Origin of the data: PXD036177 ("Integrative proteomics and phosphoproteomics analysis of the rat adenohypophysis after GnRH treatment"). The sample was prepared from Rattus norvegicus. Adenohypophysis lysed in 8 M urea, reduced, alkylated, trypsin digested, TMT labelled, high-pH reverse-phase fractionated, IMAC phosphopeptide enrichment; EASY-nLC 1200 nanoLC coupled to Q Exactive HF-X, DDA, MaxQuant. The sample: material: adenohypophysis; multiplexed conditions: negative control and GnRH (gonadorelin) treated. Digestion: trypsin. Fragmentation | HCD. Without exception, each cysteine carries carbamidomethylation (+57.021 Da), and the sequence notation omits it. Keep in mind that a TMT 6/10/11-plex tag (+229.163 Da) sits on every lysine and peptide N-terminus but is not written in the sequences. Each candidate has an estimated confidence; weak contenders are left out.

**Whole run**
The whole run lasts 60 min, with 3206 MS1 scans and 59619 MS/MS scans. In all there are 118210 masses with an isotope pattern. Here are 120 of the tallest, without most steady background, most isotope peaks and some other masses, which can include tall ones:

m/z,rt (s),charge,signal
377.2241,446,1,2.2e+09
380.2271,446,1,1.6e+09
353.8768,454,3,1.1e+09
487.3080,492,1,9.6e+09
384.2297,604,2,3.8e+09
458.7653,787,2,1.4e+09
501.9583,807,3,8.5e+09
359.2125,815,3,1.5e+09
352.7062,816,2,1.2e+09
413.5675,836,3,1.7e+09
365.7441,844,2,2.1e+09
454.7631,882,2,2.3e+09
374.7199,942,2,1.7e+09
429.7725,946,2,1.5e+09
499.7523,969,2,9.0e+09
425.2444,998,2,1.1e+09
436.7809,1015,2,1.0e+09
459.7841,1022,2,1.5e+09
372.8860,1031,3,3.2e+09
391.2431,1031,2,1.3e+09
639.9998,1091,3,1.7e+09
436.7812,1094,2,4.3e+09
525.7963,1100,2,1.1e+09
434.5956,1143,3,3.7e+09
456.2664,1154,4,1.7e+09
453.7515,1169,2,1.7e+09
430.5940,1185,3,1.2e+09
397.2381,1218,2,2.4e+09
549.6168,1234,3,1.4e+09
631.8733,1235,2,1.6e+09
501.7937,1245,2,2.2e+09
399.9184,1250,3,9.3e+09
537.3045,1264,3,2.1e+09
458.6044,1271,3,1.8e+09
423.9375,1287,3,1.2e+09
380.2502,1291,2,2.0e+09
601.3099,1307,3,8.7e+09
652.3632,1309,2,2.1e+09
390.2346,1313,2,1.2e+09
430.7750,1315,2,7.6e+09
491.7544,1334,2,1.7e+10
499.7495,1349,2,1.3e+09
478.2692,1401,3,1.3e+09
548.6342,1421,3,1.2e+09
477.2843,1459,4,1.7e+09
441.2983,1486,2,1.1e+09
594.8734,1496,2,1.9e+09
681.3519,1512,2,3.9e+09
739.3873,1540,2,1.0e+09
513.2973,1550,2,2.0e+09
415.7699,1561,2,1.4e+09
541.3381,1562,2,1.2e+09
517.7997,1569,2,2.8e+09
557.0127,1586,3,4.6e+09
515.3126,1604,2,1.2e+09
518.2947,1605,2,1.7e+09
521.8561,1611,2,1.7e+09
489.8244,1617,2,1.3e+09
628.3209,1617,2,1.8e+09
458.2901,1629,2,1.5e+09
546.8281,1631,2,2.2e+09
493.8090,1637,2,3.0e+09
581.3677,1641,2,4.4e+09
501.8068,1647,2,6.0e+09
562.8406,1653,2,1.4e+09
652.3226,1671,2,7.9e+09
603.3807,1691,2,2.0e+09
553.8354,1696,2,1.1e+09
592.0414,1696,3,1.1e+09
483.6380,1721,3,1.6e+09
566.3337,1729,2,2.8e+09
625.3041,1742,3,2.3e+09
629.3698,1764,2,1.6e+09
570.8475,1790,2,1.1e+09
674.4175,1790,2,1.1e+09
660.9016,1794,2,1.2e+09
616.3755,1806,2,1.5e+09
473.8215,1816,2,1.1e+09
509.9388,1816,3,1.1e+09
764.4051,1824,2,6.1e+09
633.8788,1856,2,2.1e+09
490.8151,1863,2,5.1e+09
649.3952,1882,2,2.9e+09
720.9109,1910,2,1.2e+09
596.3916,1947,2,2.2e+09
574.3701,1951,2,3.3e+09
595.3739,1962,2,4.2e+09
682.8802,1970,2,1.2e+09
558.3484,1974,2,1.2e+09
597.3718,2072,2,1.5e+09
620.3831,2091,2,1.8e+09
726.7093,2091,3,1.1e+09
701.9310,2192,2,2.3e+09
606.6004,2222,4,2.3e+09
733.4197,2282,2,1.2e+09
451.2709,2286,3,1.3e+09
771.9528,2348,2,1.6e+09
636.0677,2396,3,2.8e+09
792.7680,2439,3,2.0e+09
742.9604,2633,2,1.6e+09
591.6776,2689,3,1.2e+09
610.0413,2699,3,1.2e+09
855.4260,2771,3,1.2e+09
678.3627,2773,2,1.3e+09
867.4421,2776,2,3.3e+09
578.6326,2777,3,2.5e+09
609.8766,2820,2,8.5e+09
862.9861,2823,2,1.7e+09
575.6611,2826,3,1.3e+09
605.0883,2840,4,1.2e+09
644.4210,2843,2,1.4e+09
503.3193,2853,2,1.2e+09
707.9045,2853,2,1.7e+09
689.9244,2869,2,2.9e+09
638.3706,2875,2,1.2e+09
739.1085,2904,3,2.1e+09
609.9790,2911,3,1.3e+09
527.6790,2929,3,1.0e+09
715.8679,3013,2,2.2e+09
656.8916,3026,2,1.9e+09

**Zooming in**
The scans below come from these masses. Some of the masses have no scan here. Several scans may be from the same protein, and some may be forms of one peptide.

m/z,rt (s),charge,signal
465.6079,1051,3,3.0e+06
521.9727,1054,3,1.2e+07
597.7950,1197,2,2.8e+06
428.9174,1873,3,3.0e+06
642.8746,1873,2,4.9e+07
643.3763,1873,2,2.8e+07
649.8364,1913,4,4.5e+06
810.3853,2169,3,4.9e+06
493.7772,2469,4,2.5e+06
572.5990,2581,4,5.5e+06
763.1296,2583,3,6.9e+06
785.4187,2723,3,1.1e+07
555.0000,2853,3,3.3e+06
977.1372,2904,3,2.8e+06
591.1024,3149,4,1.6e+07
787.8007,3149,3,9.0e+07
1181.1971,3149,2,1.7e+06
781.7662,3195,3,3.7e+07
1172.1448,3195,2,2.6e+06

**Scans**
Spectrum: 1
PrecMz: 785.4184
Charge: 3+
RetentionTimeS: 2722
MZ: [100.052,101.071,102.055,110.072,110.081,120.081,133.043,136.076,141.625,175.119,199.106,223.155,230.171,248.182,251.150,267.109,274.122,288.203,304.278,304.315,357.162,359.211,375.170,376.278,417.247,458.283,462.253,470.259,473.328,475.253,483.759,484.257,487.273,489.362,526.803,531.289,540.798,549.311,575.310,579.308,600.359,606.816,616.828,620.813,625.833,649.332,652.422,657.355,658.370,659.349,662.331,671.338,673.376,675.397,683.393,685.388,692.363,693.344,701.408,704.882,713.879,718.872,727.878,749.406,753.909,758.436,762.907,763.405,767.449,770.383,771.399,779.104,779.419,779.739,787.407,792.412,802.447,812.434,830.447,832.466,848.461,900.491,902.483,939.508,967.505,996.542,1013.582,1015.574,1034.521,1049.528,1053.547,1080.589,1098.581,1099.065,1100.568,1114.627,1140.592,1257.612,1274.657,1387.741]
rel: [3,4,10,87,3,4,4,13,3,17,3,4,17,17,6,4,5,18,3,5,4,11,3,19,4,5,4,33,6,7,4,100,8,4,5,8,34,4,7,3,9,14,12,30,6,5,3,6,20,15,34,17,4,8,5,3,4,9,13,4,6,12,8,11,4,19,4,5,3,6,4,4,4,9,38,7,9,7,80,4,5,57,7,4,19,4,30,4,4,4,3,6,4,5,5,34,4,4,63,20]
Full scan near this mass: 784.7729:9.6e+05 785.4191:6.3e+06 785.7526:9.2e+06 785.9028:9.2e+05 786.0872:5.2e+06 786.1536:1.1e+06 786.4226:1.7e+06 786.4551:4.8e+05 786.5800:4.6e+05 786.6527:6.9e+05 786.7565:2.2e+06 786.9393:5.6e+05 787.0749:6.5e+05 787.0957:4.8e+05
Putative peptide: EQLTEHLCTIIQQNELR
ID confidence: 99%
Fragment ions: 175.119 -> y1 +R, 288.203 -> y2 +L, 417.247 -> y3 +E, 531.289 -> y4 +N, 659.349 -> y5 +Q, 787.407 -> y6 +Q, 900.491 -> y7 +I, 1013.582 -> y8 +I, 1114.627 -> y9 +T, 1274.657 -> y10 +C, 1387.741 -> y11 +L, 762.907 -> y12(2+) +H, 359.211 -> b1 +E, 487.273 -> b2 +Q, 600.359 -> b3 +L, 701.408 -> b4 +T, 830.447 -> b5 +E, 967.505 -> b6 +H, 484.257 -> b6(2+), 1080.589 -> b7 +L, 540.798 -> b7(2+), 620.813 -> b8(2+) +C, 671.338 -> b9(2+) +T, 727.878 -> b10(2+) +I, 848.461 -> b12(2+) +IQ, 770.383 -> y6-NH3, 996.542 -> y8-NH3, 683.393 -> b4-H2O, 812.434 -> b5-H2O, 475.253 -> b6-H2O(2+), 662.331 -> b9-H2O(2+), 718.872 -> b10-H2O(2+), 802.447 -> a5, 939.508 -> a6, 779.419 -> precursor-H2O(3+), 779.739 -> precursor-NH3(3+), 223.155 -> internal-HL-CO, 251.150 -> internal-HL, 267.109 -> internal-EH, 274.122 -> internal-LC, 357.162 -> internal-LCT-H2O, 375.170 -> internal-LCT, 101.071 -> imm Q, 102.055 -> imm E, 110.072 -> imm H, 133.043 -> imm C(cam), 230.171 -> cleaved tag, 763.405 -> y12(2+) M+1

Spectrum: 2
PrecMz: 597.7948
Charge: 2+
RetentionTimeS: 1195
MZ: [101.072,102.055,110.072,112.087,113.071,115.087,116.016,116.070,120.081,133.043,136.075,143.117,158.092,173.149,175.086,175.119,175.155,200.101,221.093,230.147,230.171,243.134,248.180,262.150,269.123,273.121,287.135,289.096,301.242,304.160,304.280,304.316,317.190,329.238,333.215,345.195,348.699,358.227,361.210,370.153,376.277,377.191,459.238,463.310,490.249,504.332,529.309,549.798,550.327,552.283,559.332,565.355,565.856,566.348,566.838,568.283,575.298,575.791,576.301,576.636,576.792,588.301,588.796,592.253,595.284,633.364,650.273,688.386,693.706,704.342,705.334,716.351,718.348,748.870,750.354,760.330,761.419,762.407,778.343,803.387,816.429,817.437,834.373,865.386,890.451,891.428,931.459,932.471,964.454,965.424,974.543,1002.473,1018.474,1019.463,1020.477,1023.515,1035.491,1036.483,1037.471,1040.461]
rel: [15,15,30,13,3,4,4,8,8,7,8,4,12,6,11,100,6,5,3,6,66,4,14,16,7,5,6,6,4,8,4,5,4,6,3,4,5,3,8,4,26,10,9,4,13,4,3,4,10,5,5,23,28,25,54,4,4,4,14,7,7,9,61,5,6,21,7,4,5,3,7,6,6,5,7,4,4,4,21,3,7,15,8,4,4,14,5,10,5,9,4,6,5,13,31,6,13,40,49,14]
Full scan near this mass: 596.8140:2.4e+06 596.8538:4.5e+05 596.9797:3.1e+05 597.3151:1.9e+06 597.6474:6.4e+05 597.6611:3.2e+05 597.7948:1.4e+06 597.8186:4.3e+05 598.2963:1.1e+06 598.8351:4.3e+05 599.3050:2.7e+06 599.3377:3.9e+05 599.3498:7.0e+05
Putative peptide: MECQLER
ID confidence: 98%
Fragment ions: 175.119 -> y1 +R, 304.160 -> y2 +E, 705.334 -> y5 +CQL, 834.373 -> y6 +E, 361.210 -> b1 +M, 490.249 -> b2 +E, 650.273 -> b3 +C, 778.343 -> b4 +Q, 891.428 -> b5 +L, 1020.477 -> b6 +E, 158.092 -> y1-NH3, 287.135 -> y2-NH3, 760.330 -> b4-H2O, 1002.473 -> b6-H2O, 333.215 -> a1, 588.796 -> precursor-H2O(2+), 101.072 -> imm Q, 102.055 -> imm E, 112.087 -> imm R-NH3, 133.043 -> imm C(cam), 230.171 -> cleaved tag

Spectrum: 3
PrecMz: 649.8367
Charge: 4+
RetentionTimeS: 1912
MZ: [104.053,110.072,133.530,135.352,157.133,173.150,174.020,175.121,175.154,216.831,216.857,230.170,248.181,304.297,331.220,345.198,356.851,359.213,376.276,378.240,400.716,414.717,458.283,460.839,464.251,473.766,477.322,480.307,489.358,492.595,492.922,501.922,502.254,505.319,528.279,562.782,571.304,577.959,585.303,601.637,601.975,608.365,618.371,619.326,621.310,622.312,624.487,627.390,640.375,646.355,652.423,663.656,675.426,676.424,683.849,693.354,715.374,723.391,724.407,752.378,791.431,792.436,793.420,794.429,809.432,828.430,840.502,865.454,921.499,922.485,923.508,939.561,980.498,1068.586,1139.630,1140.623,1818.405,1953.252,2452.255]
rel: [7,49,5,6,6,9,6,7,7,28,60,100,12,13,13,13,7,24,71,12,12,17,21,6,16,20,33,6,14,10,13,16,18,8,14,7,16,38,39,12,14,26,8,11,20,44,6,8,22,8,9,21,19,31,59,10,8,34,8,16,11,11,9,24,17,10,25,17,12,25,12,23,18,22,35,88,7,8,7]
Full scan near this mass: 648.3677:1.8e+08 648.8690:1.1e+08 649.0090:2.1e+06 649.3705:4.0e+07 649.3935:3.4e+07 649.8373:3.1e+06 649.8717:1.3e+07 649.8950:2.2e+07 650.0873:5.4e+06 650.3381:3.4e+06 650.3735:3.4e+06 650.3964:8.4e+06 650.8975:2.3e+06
Putative peptide: N(+0.98)KEDQYEHLDAADMTK
ID confidence: 99%
Fragment ions: 376.276 -> y1 +K, 477.322 -> y2 +T, 608.365 -> y3 +M, 723.391 -> y4 +D, 794.429 -> y5 +A, 980.498 -> y7 +DA, 345.198 -> b1 +N(+0.98), 473.766 -> b4(2+) +KED, 619.326 -> b6(2+) +QY, 683.849 -> b7(2+) +E, 752.378 -> b8(2+) +H, 501.922 -> b8(3+), 577.959 -> b10(3+) +LD, 601.637 -> b11(3+) +A, 663.656 -> b13(3+) +AD, 104.053 -> imm M, 110.072 -> imm H, 230.170 -> cleaved tag, 502.254 -> b8(3+) M+1, 601.975 -> b11(3+) M+1

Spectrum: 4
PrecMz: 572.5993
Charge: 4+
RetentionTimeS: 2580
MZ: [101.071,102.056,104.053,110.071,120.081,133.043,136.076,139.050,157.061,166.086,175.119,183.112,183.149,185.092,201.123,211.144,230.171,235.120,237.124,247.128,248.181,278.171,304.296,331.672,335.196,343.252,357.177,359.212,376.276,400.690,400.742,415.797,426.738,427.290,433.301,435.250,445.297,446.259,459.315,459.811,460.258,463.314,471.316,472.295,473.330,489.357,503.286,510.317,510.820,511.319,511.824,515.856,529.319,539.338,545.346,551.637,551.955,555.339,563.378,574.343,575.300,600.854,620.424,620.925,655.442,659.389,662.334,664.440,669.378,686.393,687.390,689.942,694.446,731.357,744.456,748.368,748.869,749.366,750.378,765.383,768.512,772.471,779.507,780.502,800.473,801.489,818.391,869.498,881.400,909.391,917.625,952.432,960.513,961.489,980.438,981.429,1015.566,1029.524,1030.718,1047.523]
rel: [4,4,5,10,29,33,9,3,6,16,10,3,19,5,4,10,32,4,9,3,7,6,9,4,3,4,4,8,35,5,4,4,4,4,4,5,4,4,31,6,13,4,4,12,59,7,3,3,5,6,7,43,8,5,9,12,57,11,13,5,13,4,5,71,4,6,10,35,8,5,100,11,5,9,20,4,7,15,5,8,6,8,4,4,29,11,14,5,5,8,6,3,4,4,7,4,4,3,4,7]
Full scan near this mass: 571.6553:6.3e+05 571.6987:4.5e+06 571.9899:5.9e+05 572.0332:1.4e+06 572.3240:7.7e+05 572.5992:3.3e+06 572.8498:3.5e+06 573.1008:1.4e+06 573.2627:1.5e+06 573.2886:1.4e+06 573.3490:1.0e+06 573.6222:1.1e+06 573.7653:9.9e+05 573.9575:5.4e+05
Putative peptide: ELTNICSPIISKPK
ID confidence: 99%
Fragment ions: 376.276 -> y1 +K, 473.330 -> y2 +P, 415.797 -> y3(2+) +K, 917.625 -> y4 +S, 459.315 -> y4(2+), 515.856 -> y5(2+) +I, 620.925 -> y7(2+) +PI, 664.440 -> y8(2+) +S, 744.456 -> y9(2+) +C, 359.212 -> b1 +E, 472.295 -> b2 +L, 687.390 -> b4 +TN, 800.473 -> b5 +I, 960.513 -> b6 +C, 1047.523 -> b7 +S, 655.442 -> y8-H2O(2+), 555.339 -> b3-H2O, 669.378 -> b4-H2O, 1029.524 -> b7-H2O, 545.346 -> a3, 183.112 -> internal-IS-H2O, 183.149 -> internal-PI-CO, 185.092 -> internal-SP, 201.123 -> internal-IS, 211.144 -> internal-PI, 427.290 -> internal-SK-H2O, 445.297 -> internal-SK, 102.056 -> imm E, 133.043 -> imm C(cam), 230.171 -> cleaved tag

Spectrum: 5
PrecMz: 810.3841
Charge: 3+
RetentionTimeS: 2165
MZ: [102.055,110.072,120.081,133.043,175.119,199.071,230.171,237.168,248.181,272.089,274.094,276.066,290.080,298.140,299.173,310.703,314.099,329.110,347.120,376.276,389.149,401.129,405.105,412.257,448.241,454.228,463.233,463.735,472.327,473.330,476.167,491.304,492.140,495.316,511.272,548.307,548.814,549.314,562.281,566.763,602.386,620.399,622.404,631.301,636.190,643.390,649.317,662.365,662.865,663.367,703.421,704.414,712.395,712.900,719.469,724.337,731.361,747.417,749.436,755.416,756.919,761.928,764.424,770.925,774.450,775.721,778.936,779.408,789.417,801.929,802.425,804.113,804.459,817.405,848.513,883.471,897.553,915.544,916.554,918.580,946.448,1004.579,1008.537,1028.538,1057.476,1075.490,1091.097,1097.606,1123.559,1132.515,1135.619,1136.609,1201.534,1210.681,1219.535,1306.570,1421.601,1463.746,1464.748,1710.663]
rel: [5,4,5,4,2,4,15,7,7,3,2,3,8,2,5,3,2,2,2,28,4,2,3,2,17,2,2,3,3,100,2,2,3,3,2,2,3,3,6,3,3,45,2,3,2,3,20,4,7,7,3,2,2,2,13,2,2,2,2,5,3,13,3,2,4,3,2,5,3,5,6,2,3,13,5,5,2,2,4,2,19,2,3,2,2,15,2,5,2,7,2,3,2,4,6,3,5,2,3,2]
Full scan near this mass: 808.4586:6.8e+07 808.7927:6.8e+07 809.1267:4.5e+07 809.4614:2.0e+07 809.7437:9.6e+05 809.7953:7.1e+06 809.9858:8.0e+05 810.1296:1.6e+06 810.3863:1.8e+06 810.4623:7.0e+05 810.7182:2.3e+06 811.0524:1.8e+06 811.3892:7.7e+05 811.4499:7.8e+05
Putative peptide: W(+31.99)NSPAEEGSSDCEVFPK
ID confidence: 90%
Fragment ions: 376.276 -> y1 +K, 473.330 -> y2 +P, 237.168 -> y2(2+), 620.399 -> y3 +F, 310.703 -> y3(2+), 719.469 -> y4 +V, 848.513 -> y5 +E, 1008.537 -> y6 +C, 1123.559 -> y7 +D, 448.241 -> b1 +W(+31.99), 562.281 -> b2 +N, 649.317 -> b3 +S, 817.405 -> b5 +PA, 946.448 -> b6 +E, 1075.490 -> b7 +E, 1132.515 -> b8 +G, 1219.535 -> b9 +S, 1306.570 -> b10 +S, 1421.601 -> b11 +D, 1710.663 -> b13 +CE, 602.386 -> y3-H2O, 631.301 -> b3-H2O, 1057.476 -> b7-H2O, 1201.534 -> b9-H2O, 276.066 -> internal-DC, 290.080 -> internal-CE, 298.140 -> internal-PAE, 347.120 -> internal-GSSD, 389.149 -> internal-CEV, 405.105 -> internal-DCE, 492.140 -> internal-SDCE, 102.055 -> imm E, 120.081 -> imm F, 133.043 -> imm C(cam), 230.171 -> cleaved tag

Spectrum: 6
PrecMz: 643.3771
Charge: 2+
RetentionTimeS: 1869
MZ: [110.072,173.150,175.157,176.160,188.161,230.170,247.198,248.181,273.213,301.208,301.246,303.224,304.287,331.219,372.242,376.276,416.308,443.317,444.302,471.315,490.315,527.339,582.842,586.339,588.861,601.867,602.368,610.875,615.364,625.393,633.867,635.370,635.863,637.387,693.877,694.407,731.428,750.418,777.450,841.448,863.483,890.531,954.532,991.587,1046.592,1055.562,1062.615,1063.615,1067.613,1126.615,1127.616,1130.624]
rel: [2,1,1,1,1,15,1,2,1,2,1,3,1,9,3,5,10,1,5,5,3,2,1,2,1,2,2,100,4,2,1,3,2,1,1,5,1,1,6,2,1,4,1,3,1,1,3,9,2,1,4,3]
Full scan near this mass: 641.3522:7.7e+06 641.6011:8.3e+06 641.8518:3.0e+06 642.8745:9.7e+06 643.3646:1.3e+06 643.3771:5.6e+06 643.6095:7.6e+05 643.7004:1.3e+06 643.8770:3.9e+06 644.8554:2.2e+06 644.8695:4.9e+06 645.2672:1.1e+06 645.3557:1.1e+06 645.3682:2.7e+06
Putative peptide: TIM(+15.99)GFNK isolated at M+1
ID confidence: 99%
Fragment ions: 376.276 -> y1 +K, 490.315 -> y2 +N, 637.387 -> y3 +F, 694.407 -> y4 +G, 841.448 -> y5 +M(+15.99), 954.532 -> y6 +I, 331.219 -> b1 +T, 444.302 -> b2 +I, 777.450 -> y5-CH4SO, 890.531 -> y6-CH4SO, 527.339 -> b3-CH4SO, 731.428 -> b5-CH4SO, 303.224 -> a1, 416.308 -> a2, 610.875 -> precursor-CH4SO(2+), 633.867 -> precursor-H2O(2+), 230.170 -> cleaved tag

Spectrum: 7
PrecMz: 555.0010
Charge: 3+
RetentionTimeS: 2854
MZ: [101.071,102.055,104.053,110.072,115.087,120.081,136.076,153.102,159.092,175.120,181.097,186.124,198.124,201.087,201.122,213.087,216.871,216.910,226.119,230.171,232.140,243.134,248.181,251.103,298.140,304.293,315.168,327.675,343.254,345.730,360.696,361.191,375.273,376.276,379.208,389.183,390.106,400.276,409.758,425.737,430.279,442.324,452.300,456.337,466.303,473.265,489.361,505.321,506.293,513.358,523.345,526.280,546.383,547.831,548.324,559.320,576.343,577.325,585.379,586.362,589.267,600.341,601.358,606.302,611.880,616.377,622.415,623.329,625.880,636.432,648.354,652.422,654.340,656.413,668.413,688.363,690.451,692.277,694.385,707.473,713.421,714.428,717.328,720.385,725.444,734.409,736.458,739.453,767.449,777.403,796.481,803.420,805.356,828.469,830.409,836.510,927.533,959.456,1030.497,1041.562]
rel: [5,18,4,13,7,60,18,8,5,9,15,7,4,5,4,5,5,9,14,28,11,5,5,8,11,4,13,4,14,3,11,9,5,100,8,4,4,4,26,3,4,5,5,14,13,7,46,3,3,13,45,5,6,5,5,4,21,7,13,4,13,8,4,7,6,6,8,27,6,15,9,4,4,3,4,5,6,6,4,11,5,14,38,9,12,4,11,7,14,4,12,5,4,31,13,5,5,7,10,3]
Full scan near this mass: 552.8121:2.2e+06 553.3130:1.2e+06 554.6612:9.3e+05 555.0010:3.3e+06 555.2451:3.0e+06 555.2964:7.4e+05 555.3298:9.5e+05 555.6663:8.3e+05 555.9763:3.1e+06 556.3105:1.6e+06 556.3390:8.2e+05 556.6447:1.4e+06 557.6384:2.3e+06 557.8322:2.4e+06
Putative peptide: LLEENVNVFK
ID confidence: 99%
Fragment ions: 376.276 -> y1 +K, 523.345 -> y2 +F, 622.415 -> y3 +V, 736.458 -> y4 +N, 343.254 -> b1 +L, 456.337 -> b2 +L, 585.379 -> b3 +E, 714.428 -> b4 +E, 828.469 -> b5 +N, 927.533 -> b6 +V, 1041.562 -> b7 +N, 409.758 -> y5-NH3(2+), 102.055 -> imm E, 120.081 -> imm F, 230.171 -> cleaved tag

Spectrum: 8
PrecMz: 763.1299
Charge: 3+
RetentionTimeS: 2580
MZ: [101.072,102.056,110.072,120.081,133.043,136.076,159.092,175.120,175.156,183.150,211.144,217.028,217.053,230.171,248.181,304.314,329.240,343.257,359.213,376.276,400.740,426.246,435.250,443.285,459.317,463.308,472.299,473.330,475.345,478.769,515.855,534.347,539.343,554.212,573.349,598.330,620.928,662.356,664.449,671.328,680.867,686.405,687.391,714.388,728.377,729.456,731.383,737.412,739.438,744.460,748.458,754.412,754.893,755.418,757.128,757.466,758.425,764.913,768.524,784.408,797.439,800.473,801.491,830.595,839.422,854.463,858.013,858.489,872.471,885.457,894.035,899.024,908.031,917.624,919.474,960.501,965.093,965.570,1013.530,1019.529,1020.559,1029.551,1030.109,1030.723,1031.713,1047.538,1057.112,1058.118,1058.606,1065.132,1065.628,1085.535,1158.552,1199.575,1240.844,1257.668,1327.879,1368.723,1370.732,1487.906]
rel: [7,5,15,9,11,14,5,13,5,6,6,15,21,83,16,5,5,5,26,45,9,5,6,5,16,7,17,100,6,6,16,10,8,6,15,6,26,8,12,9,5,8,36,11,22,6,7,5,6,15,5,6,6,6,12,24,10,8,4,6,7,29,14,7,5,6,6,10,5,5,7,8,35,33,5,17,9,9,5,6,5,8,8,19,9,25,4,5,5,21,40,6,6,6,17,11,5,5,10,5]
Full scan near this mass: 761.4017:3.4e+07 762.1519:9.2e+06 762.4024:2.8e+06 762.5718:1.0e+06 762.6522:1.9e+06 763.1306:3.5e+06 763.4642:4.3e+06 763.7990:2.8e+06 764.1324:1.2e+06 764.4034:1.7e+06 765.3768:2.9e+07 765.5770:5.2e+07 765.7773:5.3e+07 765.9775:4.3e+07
The same neutral mass as scan 4, at another charge and at about the same time. The peaks in common include scan 4's y1, y2, y4, y4(2+), y5(2+), y7(2+), y8(2+) and y9(2+).
Putative peptide: ELTNICSPIISKPK
ID confidence: 99%
Fragment ions: 376.276 -> y1 +K, 473.330 -> y2 +P, 830.595 -> y3 +K, 917.624 -> y4 +S, 459.317 -> y4(2+), 1030.723 -> y5 +I, 515.855 -> y5(2+), 1240.844 -> y7 +PI, 620.928 -> y7(2+), 1327.879 -> y8 +S, 664.449 -> y8(2+), 1487.906 -> y9 +C, 744.460 -> y9(2+), 858.013 -> y11(2+) +NI, 965.093 -> y13(2+) +LT, 359.213 -> b1 +E, 472.299 -> b2 +L, 573.349 -> b3 +T, 687.391 -> b4 +N, 800.473 -> b5 +I, 960.501 -> b6 +C, 1047.538 -> b7 +S, 1257.668 -> b9 +PI, 908.031 -> b12(2+) +ISK, 899.024 -> b12-H2O(2+), 757.128 -> precursor-H2O(3+), 757.466 -> precursor-NH3(3+), 183.150 -> internal-PI-CO, 211.144 -> internal-PI, 768.524 -> internal-PIISK, 102.056 -> imm E, 133.043 -> imm C(cam), 230.171 -> cleaved tag

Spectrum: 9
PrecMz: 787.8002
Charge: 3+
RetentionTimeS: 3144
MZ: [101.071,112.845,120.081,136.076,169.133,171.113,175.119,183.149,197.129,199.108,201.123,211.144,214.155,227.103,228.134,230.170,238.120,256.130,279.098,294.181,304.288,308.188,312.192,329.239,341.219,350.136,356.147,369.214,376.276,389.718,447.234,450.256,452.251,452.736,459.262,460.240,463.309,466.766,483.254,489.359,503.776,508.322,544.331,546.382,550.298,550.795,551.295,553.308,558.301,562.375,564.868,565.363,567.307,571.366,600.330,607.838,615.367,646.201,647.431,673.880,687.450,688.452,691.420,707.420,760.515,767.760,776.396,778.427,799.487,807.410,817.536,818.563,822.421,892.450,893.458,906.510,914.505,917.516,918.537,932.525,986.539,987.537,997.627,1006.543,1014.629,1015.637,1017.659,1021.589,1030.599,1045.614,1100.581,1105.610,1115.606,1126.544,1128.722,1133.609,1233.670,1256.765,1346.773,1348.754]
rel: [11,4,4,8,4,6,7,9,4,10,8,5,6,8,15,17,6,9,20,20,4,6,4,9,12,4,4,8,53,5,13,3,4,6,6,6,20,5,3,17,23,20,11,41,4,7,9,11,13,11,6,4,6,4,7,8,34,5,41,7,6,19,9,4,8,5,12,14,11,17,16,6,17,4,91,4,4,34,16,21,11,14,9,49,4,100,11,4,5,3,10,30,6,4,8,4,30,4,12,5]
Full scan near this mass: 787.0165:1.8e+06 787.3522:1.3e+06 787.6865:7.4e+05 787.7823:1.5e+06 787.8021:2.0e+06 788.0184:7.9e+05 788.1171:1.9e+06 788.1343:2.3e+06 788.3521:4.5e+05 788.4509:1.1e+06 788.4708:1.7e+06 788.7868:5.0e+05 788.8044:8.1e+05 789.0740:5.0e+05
Putative peptide: SNLAYDIVQLPTGLTGIK
ID confidence: 99%
Fragment ions: 376.276 -> y1 +K, 489.359 -> y2 +I, 546.382 -> y3 +G, 647.431 -> y4 +T, 760.515 -> y5 +L, 817.536 -> y6 +G, 1015.637 -> y8 +PT, 508.322 -> y8(2+), 1128.722 -> y9 +L, 564.868 -> y9(2+), 544.331 -> b3 +SNL, 615.367 -> b4 +A, 778.427 -> b5 +Y, 893.458 -> b6 +D, 1006.543 -> b7 +I, 1105.610 -> b8 +V, 1233.670 -> b9 +Q, 997.627 -> y8-H2O, 171.113 -> internal-GL, 183.149 -> internal-LP-CO, 199.108 -> internal-PT, 211.144 -> internal-LP, 228.134 -> internal-NL, 238.120 -> internal-PTG-H2O, 256.130 -> internal-PTG, 279.098 -> internal-YD, 294.181 -> internal-LPT-H2O, 312.192 -> internal-LPT, 341.219 -> internal-IVQ, 350.136 -> internal-AYD, 369.214 -> internal-LPTG, 101.071 -> imm Q, 136.076 -> imm Y, 230.170 -> cleaved tag

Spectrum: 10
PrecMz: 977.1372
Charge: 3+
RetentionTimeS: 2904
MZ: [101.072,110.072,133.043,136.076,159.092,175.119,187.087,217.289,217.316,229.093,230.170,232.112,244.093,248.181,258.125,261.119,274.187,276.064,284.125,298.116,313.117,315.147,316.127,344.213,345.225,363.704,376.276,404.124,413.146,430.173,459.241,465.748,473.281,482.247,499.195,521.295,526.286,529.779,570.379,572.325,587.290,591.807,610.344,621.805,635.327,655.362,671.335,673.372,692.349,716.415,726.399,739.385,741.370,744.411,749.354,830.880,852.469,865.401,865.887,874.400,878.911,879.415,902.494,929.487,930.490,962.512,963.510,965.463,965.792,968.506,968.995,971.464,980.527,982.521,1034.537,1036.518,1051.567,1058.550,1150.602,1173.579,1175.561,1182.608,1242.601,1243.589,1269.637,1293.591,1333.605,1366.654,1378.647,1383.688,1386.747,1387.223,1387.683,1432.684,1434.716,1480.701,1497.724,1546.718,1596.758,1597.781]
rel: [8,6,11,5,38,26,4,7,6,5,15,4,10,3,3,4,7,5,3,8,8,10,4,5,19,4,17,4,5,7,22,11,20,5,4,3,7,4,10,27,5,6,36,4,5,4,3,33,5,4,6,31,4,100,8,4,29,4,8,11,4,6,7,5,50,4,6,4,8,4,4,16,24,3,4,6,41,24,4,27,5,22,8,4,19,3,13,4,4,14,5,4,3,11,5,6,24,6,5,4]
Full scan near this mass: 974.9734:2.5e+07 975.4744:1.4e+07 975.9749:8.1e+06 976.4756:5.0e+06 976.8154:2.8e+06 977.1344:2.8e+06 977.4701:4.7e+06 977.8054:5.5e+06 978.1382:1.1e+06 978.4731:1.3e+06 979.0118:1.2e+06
Putative peptide: NDITAWQDCVNNSMAQLEHQAVR
ID confidence: 99%
Fragment ions: 175.119 -> y1 +R, 274.187 -> y2 +V, 345.225 -> y3 +A, 473.281 -> y4 +Q, 610.344 -> y5 +H, 739.385 -> y6 +E, 852.469 -> y7 +L, 980.527 -> y8 +Q, 1051.567 -> y9 +A, 526.286 -> y9(2+), 1182.608 -> y10 +M, 591.807 -> y10(2+), 1269.637 -> y11 +S, 635.327 -> y11(2+), 1383.688 -> y12 +N, 692.349 -> y12(2+), 1497.724 -> y13 +N, 878.911 -> y15(2+) +CV, 1293.591 -> y22(2+), 344.213 -> b1 +N, 459.241 -> b2 +D, 572.325 -> b3 +I, 673.372 -> b4 +T, 744.411 -> b5 +A, 930.490 -> b6 +W, 1058.550 -> b7 +Q, 1173.579 -> b8 +D, 1333.605 -> b9 +C, 1432.684 -> b10 +V, 1546.718 -> b11 +N, 962.512 -> y8-H2O, 963.510 -> y8-NH3, 1034.537 -> y9-NH3, 1366.654 -> y12-NH3, 1480.701 -> y13-NH3, 655.362 -> b4-H2O, 726.399 -> b5-H2O, 716.415 -> a5, 902.494 -> a6, 971.464 -> precursor-NH3(3+), 229.093 -> internal-NN, 244.093 -> internal-QD, 258.125 -> internal-AW, 276.064 -> internal-DC, 298.116 -> internal-NNS-H2O, 315.147 -> internal-WQ, 316.127 -> internal-NNS, 404.124 -> internal-QDC, 430.173 -> internal-WQD, 101.072 -> imm Q, 110.072 -> imm H, 133.043 -> imm C(cam), 159.092 -> imm W, 230.170 -> cleaved tag, 879.415 -> y15(2+) M+1

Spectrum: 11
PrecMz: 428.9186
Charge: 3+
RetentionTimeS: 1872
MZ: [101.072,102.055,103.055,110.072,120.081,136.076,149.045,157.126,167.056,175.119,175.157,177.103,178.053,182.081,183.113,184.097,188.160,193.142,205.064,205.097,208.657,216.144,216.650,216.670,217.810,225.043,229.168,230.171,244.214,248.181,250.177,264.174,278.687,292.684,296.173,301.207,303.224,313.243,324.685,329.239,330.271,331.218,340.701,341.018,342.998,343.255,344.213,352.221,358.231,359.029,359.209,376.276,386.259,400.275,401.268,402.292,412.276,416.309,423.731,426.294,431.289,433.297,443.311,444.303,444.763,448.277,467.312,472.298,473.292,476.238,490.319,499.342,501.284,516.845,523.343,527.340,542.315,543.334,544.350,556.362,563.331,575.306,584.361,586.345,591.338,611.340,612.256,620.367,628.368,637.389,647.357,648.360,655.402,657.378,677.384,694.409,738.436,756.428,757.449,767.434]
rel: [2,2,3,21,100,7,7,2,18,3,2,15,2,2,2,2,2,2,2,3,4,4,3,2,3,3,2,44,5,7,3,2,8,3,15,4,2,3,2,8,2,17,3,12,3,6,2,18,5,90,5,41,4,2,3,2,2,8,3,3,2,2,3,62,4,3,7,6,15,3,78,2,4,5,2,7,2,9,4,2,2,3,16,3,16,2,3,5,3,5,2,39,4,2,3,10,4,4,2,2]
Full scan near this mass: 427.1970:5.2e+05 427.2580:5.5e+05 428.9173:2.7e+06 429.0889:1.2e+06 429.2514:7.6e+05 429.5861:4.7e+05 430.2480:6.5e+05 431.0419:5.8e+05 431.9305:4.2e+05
Putative peptide: TIM(+15.99)GFNK
ID confidence: 99%
Fragment ions: 376.276 -> y1 +K, 490.319 -> y2 +N, 637.389 -> y3 +F, 694.409 -> y4 +G, 331.218 -> b1 +T, 444.303 -> b2 +I, 591.338 -> b3 +M(+15.99), 648.360 -> b4 +G, 473.292 -> y2-NH3, 620.367 -> y3-NH3, 677.384 -> y4-NH3, 426.294 -> b2-H2O, 527.340 -> b3-CH4SO, 584.361 -> b4-CH4SO, 303.224 -> a1, 416.309 -> a2, 177.103 -> internal-GF-CO, 205.064 -> internal-M(+15.99)G, 205.097 -> internal-GF, 120.081 -> imm F, 230.171 -> cleaved tag

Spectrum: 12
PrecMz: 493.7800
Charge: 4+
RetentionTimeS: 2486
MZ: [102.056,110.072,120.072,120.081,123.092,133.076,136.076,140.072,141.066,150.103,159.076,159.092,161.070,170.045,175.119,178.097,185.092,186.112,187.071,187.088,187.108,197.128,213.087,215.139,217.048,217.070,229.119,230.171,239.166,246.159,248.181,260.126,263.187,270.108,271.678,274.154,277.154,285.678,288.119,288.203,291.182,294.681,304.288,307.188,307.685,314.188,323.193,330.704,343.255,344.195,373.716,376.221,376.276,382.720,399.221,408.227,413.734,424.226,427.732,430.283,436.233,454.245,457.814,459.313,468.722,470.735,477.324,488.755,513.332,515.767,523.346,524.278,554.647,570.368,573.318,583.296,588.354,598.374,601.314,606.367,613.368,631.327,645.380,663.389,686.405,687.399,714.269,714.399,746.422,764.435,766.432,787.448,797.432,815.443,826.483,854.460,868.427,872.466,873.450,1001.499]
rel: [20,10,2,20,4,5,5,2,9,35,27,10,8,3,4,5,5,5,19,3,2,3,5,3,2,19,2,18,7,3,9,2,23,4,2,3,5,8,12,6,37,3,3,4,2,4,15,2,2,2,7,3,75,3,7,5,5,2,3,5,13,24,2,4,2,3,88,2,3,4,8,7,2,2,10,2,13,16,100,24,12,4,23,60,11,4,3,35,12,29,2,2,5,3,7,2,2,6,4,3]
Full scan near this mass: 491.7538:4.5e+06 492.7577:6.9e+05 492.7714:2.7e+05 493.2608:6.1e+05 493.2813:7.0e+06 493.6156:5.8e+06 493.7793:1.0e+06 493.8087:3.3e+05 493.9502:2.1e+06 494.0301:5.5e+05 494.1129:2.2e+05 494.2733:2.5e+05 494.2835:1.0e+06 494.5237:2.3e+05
Putative peptide: LSPALDVASDNHFK
ID confidence: 99%
Fragment ions: 376.276 -> y1 +K, 523.346 -> y2 +F, 330.704 -> y3(2+) +H, 488.755 -> y6(2+) +SDN, 524.278 -> y7(2+) +A, 631.327 -> y9(2+) +DV, 343.255 -> b1 +L, 430.283 -> b2 +S, 598.374 -> b4 +PA, 826.483 -> b6 +LD, 436.233 -> y5-H2O(2+), 515.767 -> y7-NH3(2+), 110.072 -> imm H, 120.081 -> imm F, 230.171 -> cleaved tag

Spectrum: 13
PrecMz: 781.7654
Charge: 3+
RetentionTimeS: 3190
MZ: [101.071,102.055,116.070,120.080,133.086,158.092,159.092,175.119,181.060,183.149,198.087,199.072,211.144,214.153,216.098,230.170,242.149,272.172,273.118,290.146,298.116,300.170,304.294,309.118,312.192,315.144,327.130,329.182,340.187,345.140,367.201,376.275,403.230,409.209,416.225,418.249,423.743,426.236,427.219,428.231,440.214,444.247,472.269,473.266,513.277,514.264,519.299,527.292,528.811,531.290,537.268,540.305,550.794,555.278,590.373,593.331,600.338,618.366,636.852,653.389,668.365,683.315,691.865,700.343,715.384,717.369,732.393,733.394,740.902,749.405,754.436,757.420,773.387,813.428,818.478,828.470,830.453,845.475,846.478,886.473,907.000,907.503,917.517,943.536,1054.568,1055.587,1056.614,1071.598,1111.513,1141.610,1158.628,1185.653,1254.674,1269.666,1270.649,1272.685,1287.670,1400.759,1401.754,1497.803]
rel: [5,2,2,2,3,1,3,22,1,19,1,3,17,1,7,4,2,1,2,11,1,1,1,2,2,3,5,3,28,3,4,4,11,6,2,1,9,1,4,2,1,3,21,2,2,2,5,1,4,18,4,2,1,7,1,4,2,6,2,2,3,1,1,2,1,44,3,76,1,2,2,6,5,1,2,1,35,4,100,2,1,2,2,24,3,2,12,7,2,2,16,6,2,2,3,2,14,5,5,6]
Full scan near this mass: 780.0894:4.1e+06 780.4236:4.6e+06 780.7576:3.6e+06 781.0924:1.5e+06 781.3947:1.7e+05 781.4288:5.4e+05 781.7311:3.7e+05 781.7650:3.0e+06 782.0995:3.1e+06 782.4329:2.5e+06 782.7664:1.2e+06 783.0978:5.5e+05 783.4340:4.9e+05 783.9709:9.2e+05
Putative peptide: TSTVDLPIESQLLWQLDR
ID confidence: 99%
Fragment ions: 175.119 -> y1 +R, 290.146 -> y2 +D, 403.230 -> y3 +L, 531.290 -> y4 +Q, 717.369 -> y5 +W, 830.453 -> y6 +L, 472.269 -> y7(2+) +L, 1071.598 -> y8 +Q, 1158.628 -> y9 +S, 1287.670 -> y10 +E, 1497.803 -> y12 +PI, 749.405 -> y12(2+), 418.249 -> b2 +TS, 519.299 -> b3 +T, 618.366 -> b4 +V, 733.394 -> b5 +D, 846.478 -> b6 +L, 943.536 -> b7 +P, 1056.614 -> b8 +I, 1185.653 -> b9 +E, 1272.685 -> b10 +S, 1400.759 -> b11 +Q, 158.092 -> y1-NH3, 273.118 -> y2-NH3, 513.277 -> y4-H2O, 514.264 -> y4-NH3, 700.343 -> y5-NH3, 813.428 -> y6-NH3, 1054.568 -> y8-NH3, 527.292 -> y8-H2O(2+), 1141.610 -> y9-NH3, 1269.666 -> y10-H2O, 1270.649 -> y10-NH3, 740.902 -> y12-NH3(2+), 715.384 -> b5-H2O, 828.470 -> b6-H2O, 1254.674 -> b10-H2O, 590.373 -> a4, 818.478 -> a6, 183.149 -> internal-LP-CO, 198.087 -> internal-SQ-H2O, 211.144 -> internal-LP, 214.153 -> internal-QL-CO, 216.098 -> internal-SQ, 242.149 -> internal-QL, 300.170 -> internal-LW, 315.144 -> internal-WQ, 327.130 -> internal-ESQ-H2O, 329.182 -> internal-SQL, 340.187 -> internal-PIE, 345.140 -> internal-ESQ, 427.219 -> internal-PIES, 428.231 -> internal-LWQ, 555.278 -> internal-PIESQ, 668.365 -> internal-PIESQL, 101.071 -> imm Q, 102.055 -> imm E, 159.092 -> imm W, 230.170 -> cleaved tag, 1401.754 -> b11 M+1

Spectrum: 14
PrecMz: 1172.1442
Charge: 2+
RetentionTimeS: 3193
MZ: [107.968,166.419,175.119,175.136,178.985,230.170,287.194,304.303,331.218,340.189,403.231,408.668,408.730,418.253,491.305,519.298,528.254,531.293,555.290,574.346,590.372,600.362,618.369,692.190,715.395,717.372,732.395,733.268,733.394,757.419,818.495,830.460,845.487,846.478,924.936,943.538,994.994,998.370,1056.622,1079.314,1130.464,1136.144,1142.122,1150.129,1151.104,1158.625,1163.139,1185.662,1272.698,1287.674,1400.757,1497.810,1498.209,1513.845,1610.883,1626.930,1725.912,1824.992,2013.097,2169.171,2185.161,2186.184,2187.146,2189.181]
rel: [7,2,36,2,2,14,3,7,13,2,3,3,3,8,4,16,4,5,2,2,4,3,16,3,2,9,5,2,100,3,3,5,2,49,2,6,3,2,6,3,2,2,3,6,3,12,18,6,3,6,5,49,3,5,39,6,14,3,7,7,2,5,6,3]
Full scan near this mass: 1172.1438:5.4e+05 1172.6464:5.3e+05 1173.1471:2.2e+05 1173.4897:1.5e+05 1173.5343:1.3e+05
Same neutral mass as scan 13, at another charge and at about the same time. Recurring here: that scan's y1, y3, y4, y5, y6, y9, y10 and y12.
Putative peptide: TSTVDLPIESQLLWQLDR
ID confidence: 99%
Fragment ions: 175.119 -> y1 +R, 403.231 -> y3 +LD, 531.293 -> y4 +Q, 717.372 -> y5 +W, 830.460 -> y6 +L, 1158.625 -> y9 +SQL, 1287.674 -> y10 +E, 1497.810 -> y12 +PI, 1610.883 -> y13 +L, 1725.912 -> y14 +D, 1824.992 -> y15 +V, 2013.097 -> y17 +ST, 331.218 -> b1 +T, 418.253 -> b2 +S, 519.298 -> b3 +T, 618.369 -> b4 +V, 733.394 -> b5 +D, 846.478 -> b6 +L, 943.538 -> b7 +P, 1056.622 -> b8 +I, 1185.662 -> b9 +E, 1272.698 -> b10 +S, 1400.757 -> b11 +Q, 1513.845 -> b12 +L, 1626.930 -> b13 +L, 2169.171 -> b17, 600.362 -> b4-H2O, 715.395 -> b5-H2O, 491.305 -> a3, 590.372 -> a4, 1163.139 -> precursor-H2O(2+), 340.189 -> internal-PIE, 230.170 -> cleaved tag

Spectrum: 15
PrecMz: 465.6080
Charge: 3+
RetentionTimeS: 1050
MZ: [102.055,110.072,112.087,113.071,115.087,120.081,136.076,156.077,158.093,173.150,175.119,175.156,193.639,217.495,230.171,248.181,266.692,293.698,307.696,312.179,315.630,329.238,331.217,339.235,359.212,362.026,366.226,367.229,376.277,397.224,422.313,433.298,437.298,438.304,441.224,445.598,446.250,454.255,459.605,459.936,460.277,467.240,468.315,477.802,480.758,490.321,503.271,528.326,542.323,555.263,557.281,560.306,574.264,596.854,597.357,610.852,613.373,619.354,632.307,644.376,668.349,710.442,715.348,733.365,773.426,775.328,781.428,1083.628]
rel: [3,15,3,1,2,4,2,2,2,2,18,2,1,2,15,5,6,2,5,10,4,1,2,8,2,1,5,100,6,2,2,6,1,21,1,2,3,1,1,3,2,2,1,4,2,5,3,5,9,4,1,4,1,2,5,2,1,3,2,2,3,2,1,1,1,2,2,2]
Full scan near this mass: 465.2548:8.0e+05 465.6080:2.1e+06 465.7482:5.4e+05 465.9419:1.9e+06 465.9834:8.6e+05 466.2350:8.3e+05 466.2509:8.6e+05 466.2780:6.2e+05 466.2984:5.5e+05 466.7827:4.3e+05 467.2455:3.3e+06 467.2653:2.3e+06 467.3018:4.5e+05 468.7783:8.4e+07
Putative peptide: RVEILNEHR
ID confidence: 99%
Fragment ions: 175.119 -> y1 +R, 312.179 -> y2 +H, 441.224 -> y3 +E, 555.263 -> y4 +N, 668.349 -> y5 +L, 781.428 -> y6 +I, 193.639 -> b1(2+) +R, 307.696 -> b3(2+) +VE, 477.802 -> b6(2+) +ILN, 1083.628 -> b7 +E, 542.323 -> b7(2+), 610.852 -> b8(2+) +H, 158.093 -> y1-NH3, 468.315 -> b2-NH3, 597.357 -> b3-NH3, 710.442 -> b4-NH3, 459.605 -> precursor-H2O(3+), 459.936 -> precursor-NH3(3+), 102.055 -> imm E, 110.072 -> imm H, 112.087 -> imm R-NH3, 230.171 -> cleaved tag

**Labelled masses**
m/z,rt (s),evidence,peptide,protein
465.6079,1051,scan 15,RVEILNEHR,Smc4
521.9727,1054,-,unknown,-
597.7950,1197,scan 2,MECQLER,Smc4
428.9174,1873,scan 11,TIM(+15.99)GFNK,Hsd17b12
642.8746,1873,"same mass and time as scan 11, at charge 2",TIM(+15.99)GFNK,Hsd17b12
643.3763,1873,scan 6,TIM(+15.99)GFNK isolated at M+1,Hsd17b12
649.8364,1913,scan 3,N(+0.98)KEDQYEHLDAADMTK,Hspa4
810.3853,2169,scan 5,W(+31.99)NSPAEEGSSDCEVFPK,Hspa4
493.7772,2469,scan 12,LSPALDVASDNHFK,Eloa
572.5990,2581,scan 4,ELTNICSPIISKPK,Hspa4
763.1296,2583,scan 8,ELTNICSPIISKPK,Hspa4
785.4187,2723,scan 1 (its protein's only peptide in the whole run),EQLTEHLCTIIQQNELR,Gorab (rests on one peptide)
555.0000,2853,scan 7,LLEENVNVFK,Smc4
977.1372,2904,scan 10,NDITAWQDCVNNSMAQLEHQAVR,Bcas2
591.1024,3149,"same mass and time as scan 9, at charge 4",SNLAYDIVQLPTGLTGIK,Hspa4
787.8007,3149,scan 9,SNLAYDIVQLPTGLTGIK,Hspa4
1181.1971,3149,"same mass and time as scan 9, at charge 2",SNLAYDIVQLPTGLTGIK,Hspa4
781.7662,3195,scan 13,TSTVDLPIESQLLWQLDR,Hspa4
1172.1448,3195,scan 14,TSTVDLPIESQLLWQLDR,Hspa4

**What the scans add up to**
- Scans 2, 7 and 15: 3 peptides of Structural maintenance of chromosomes protein (Smc4, A0A8I5ZMN6). These scans cover residues 271-279, 777-783 and 856-865 of its 1286 residues.
- Scans 3, 4, 5, 8, 9, 13 and 14: 5 peptides of Heat shock 70 kDa protein 4 (Hspa4, O88600). These scans cover residues 85-102, 406-422, 574-591, 718-733 and 774-787 of its 840 residues.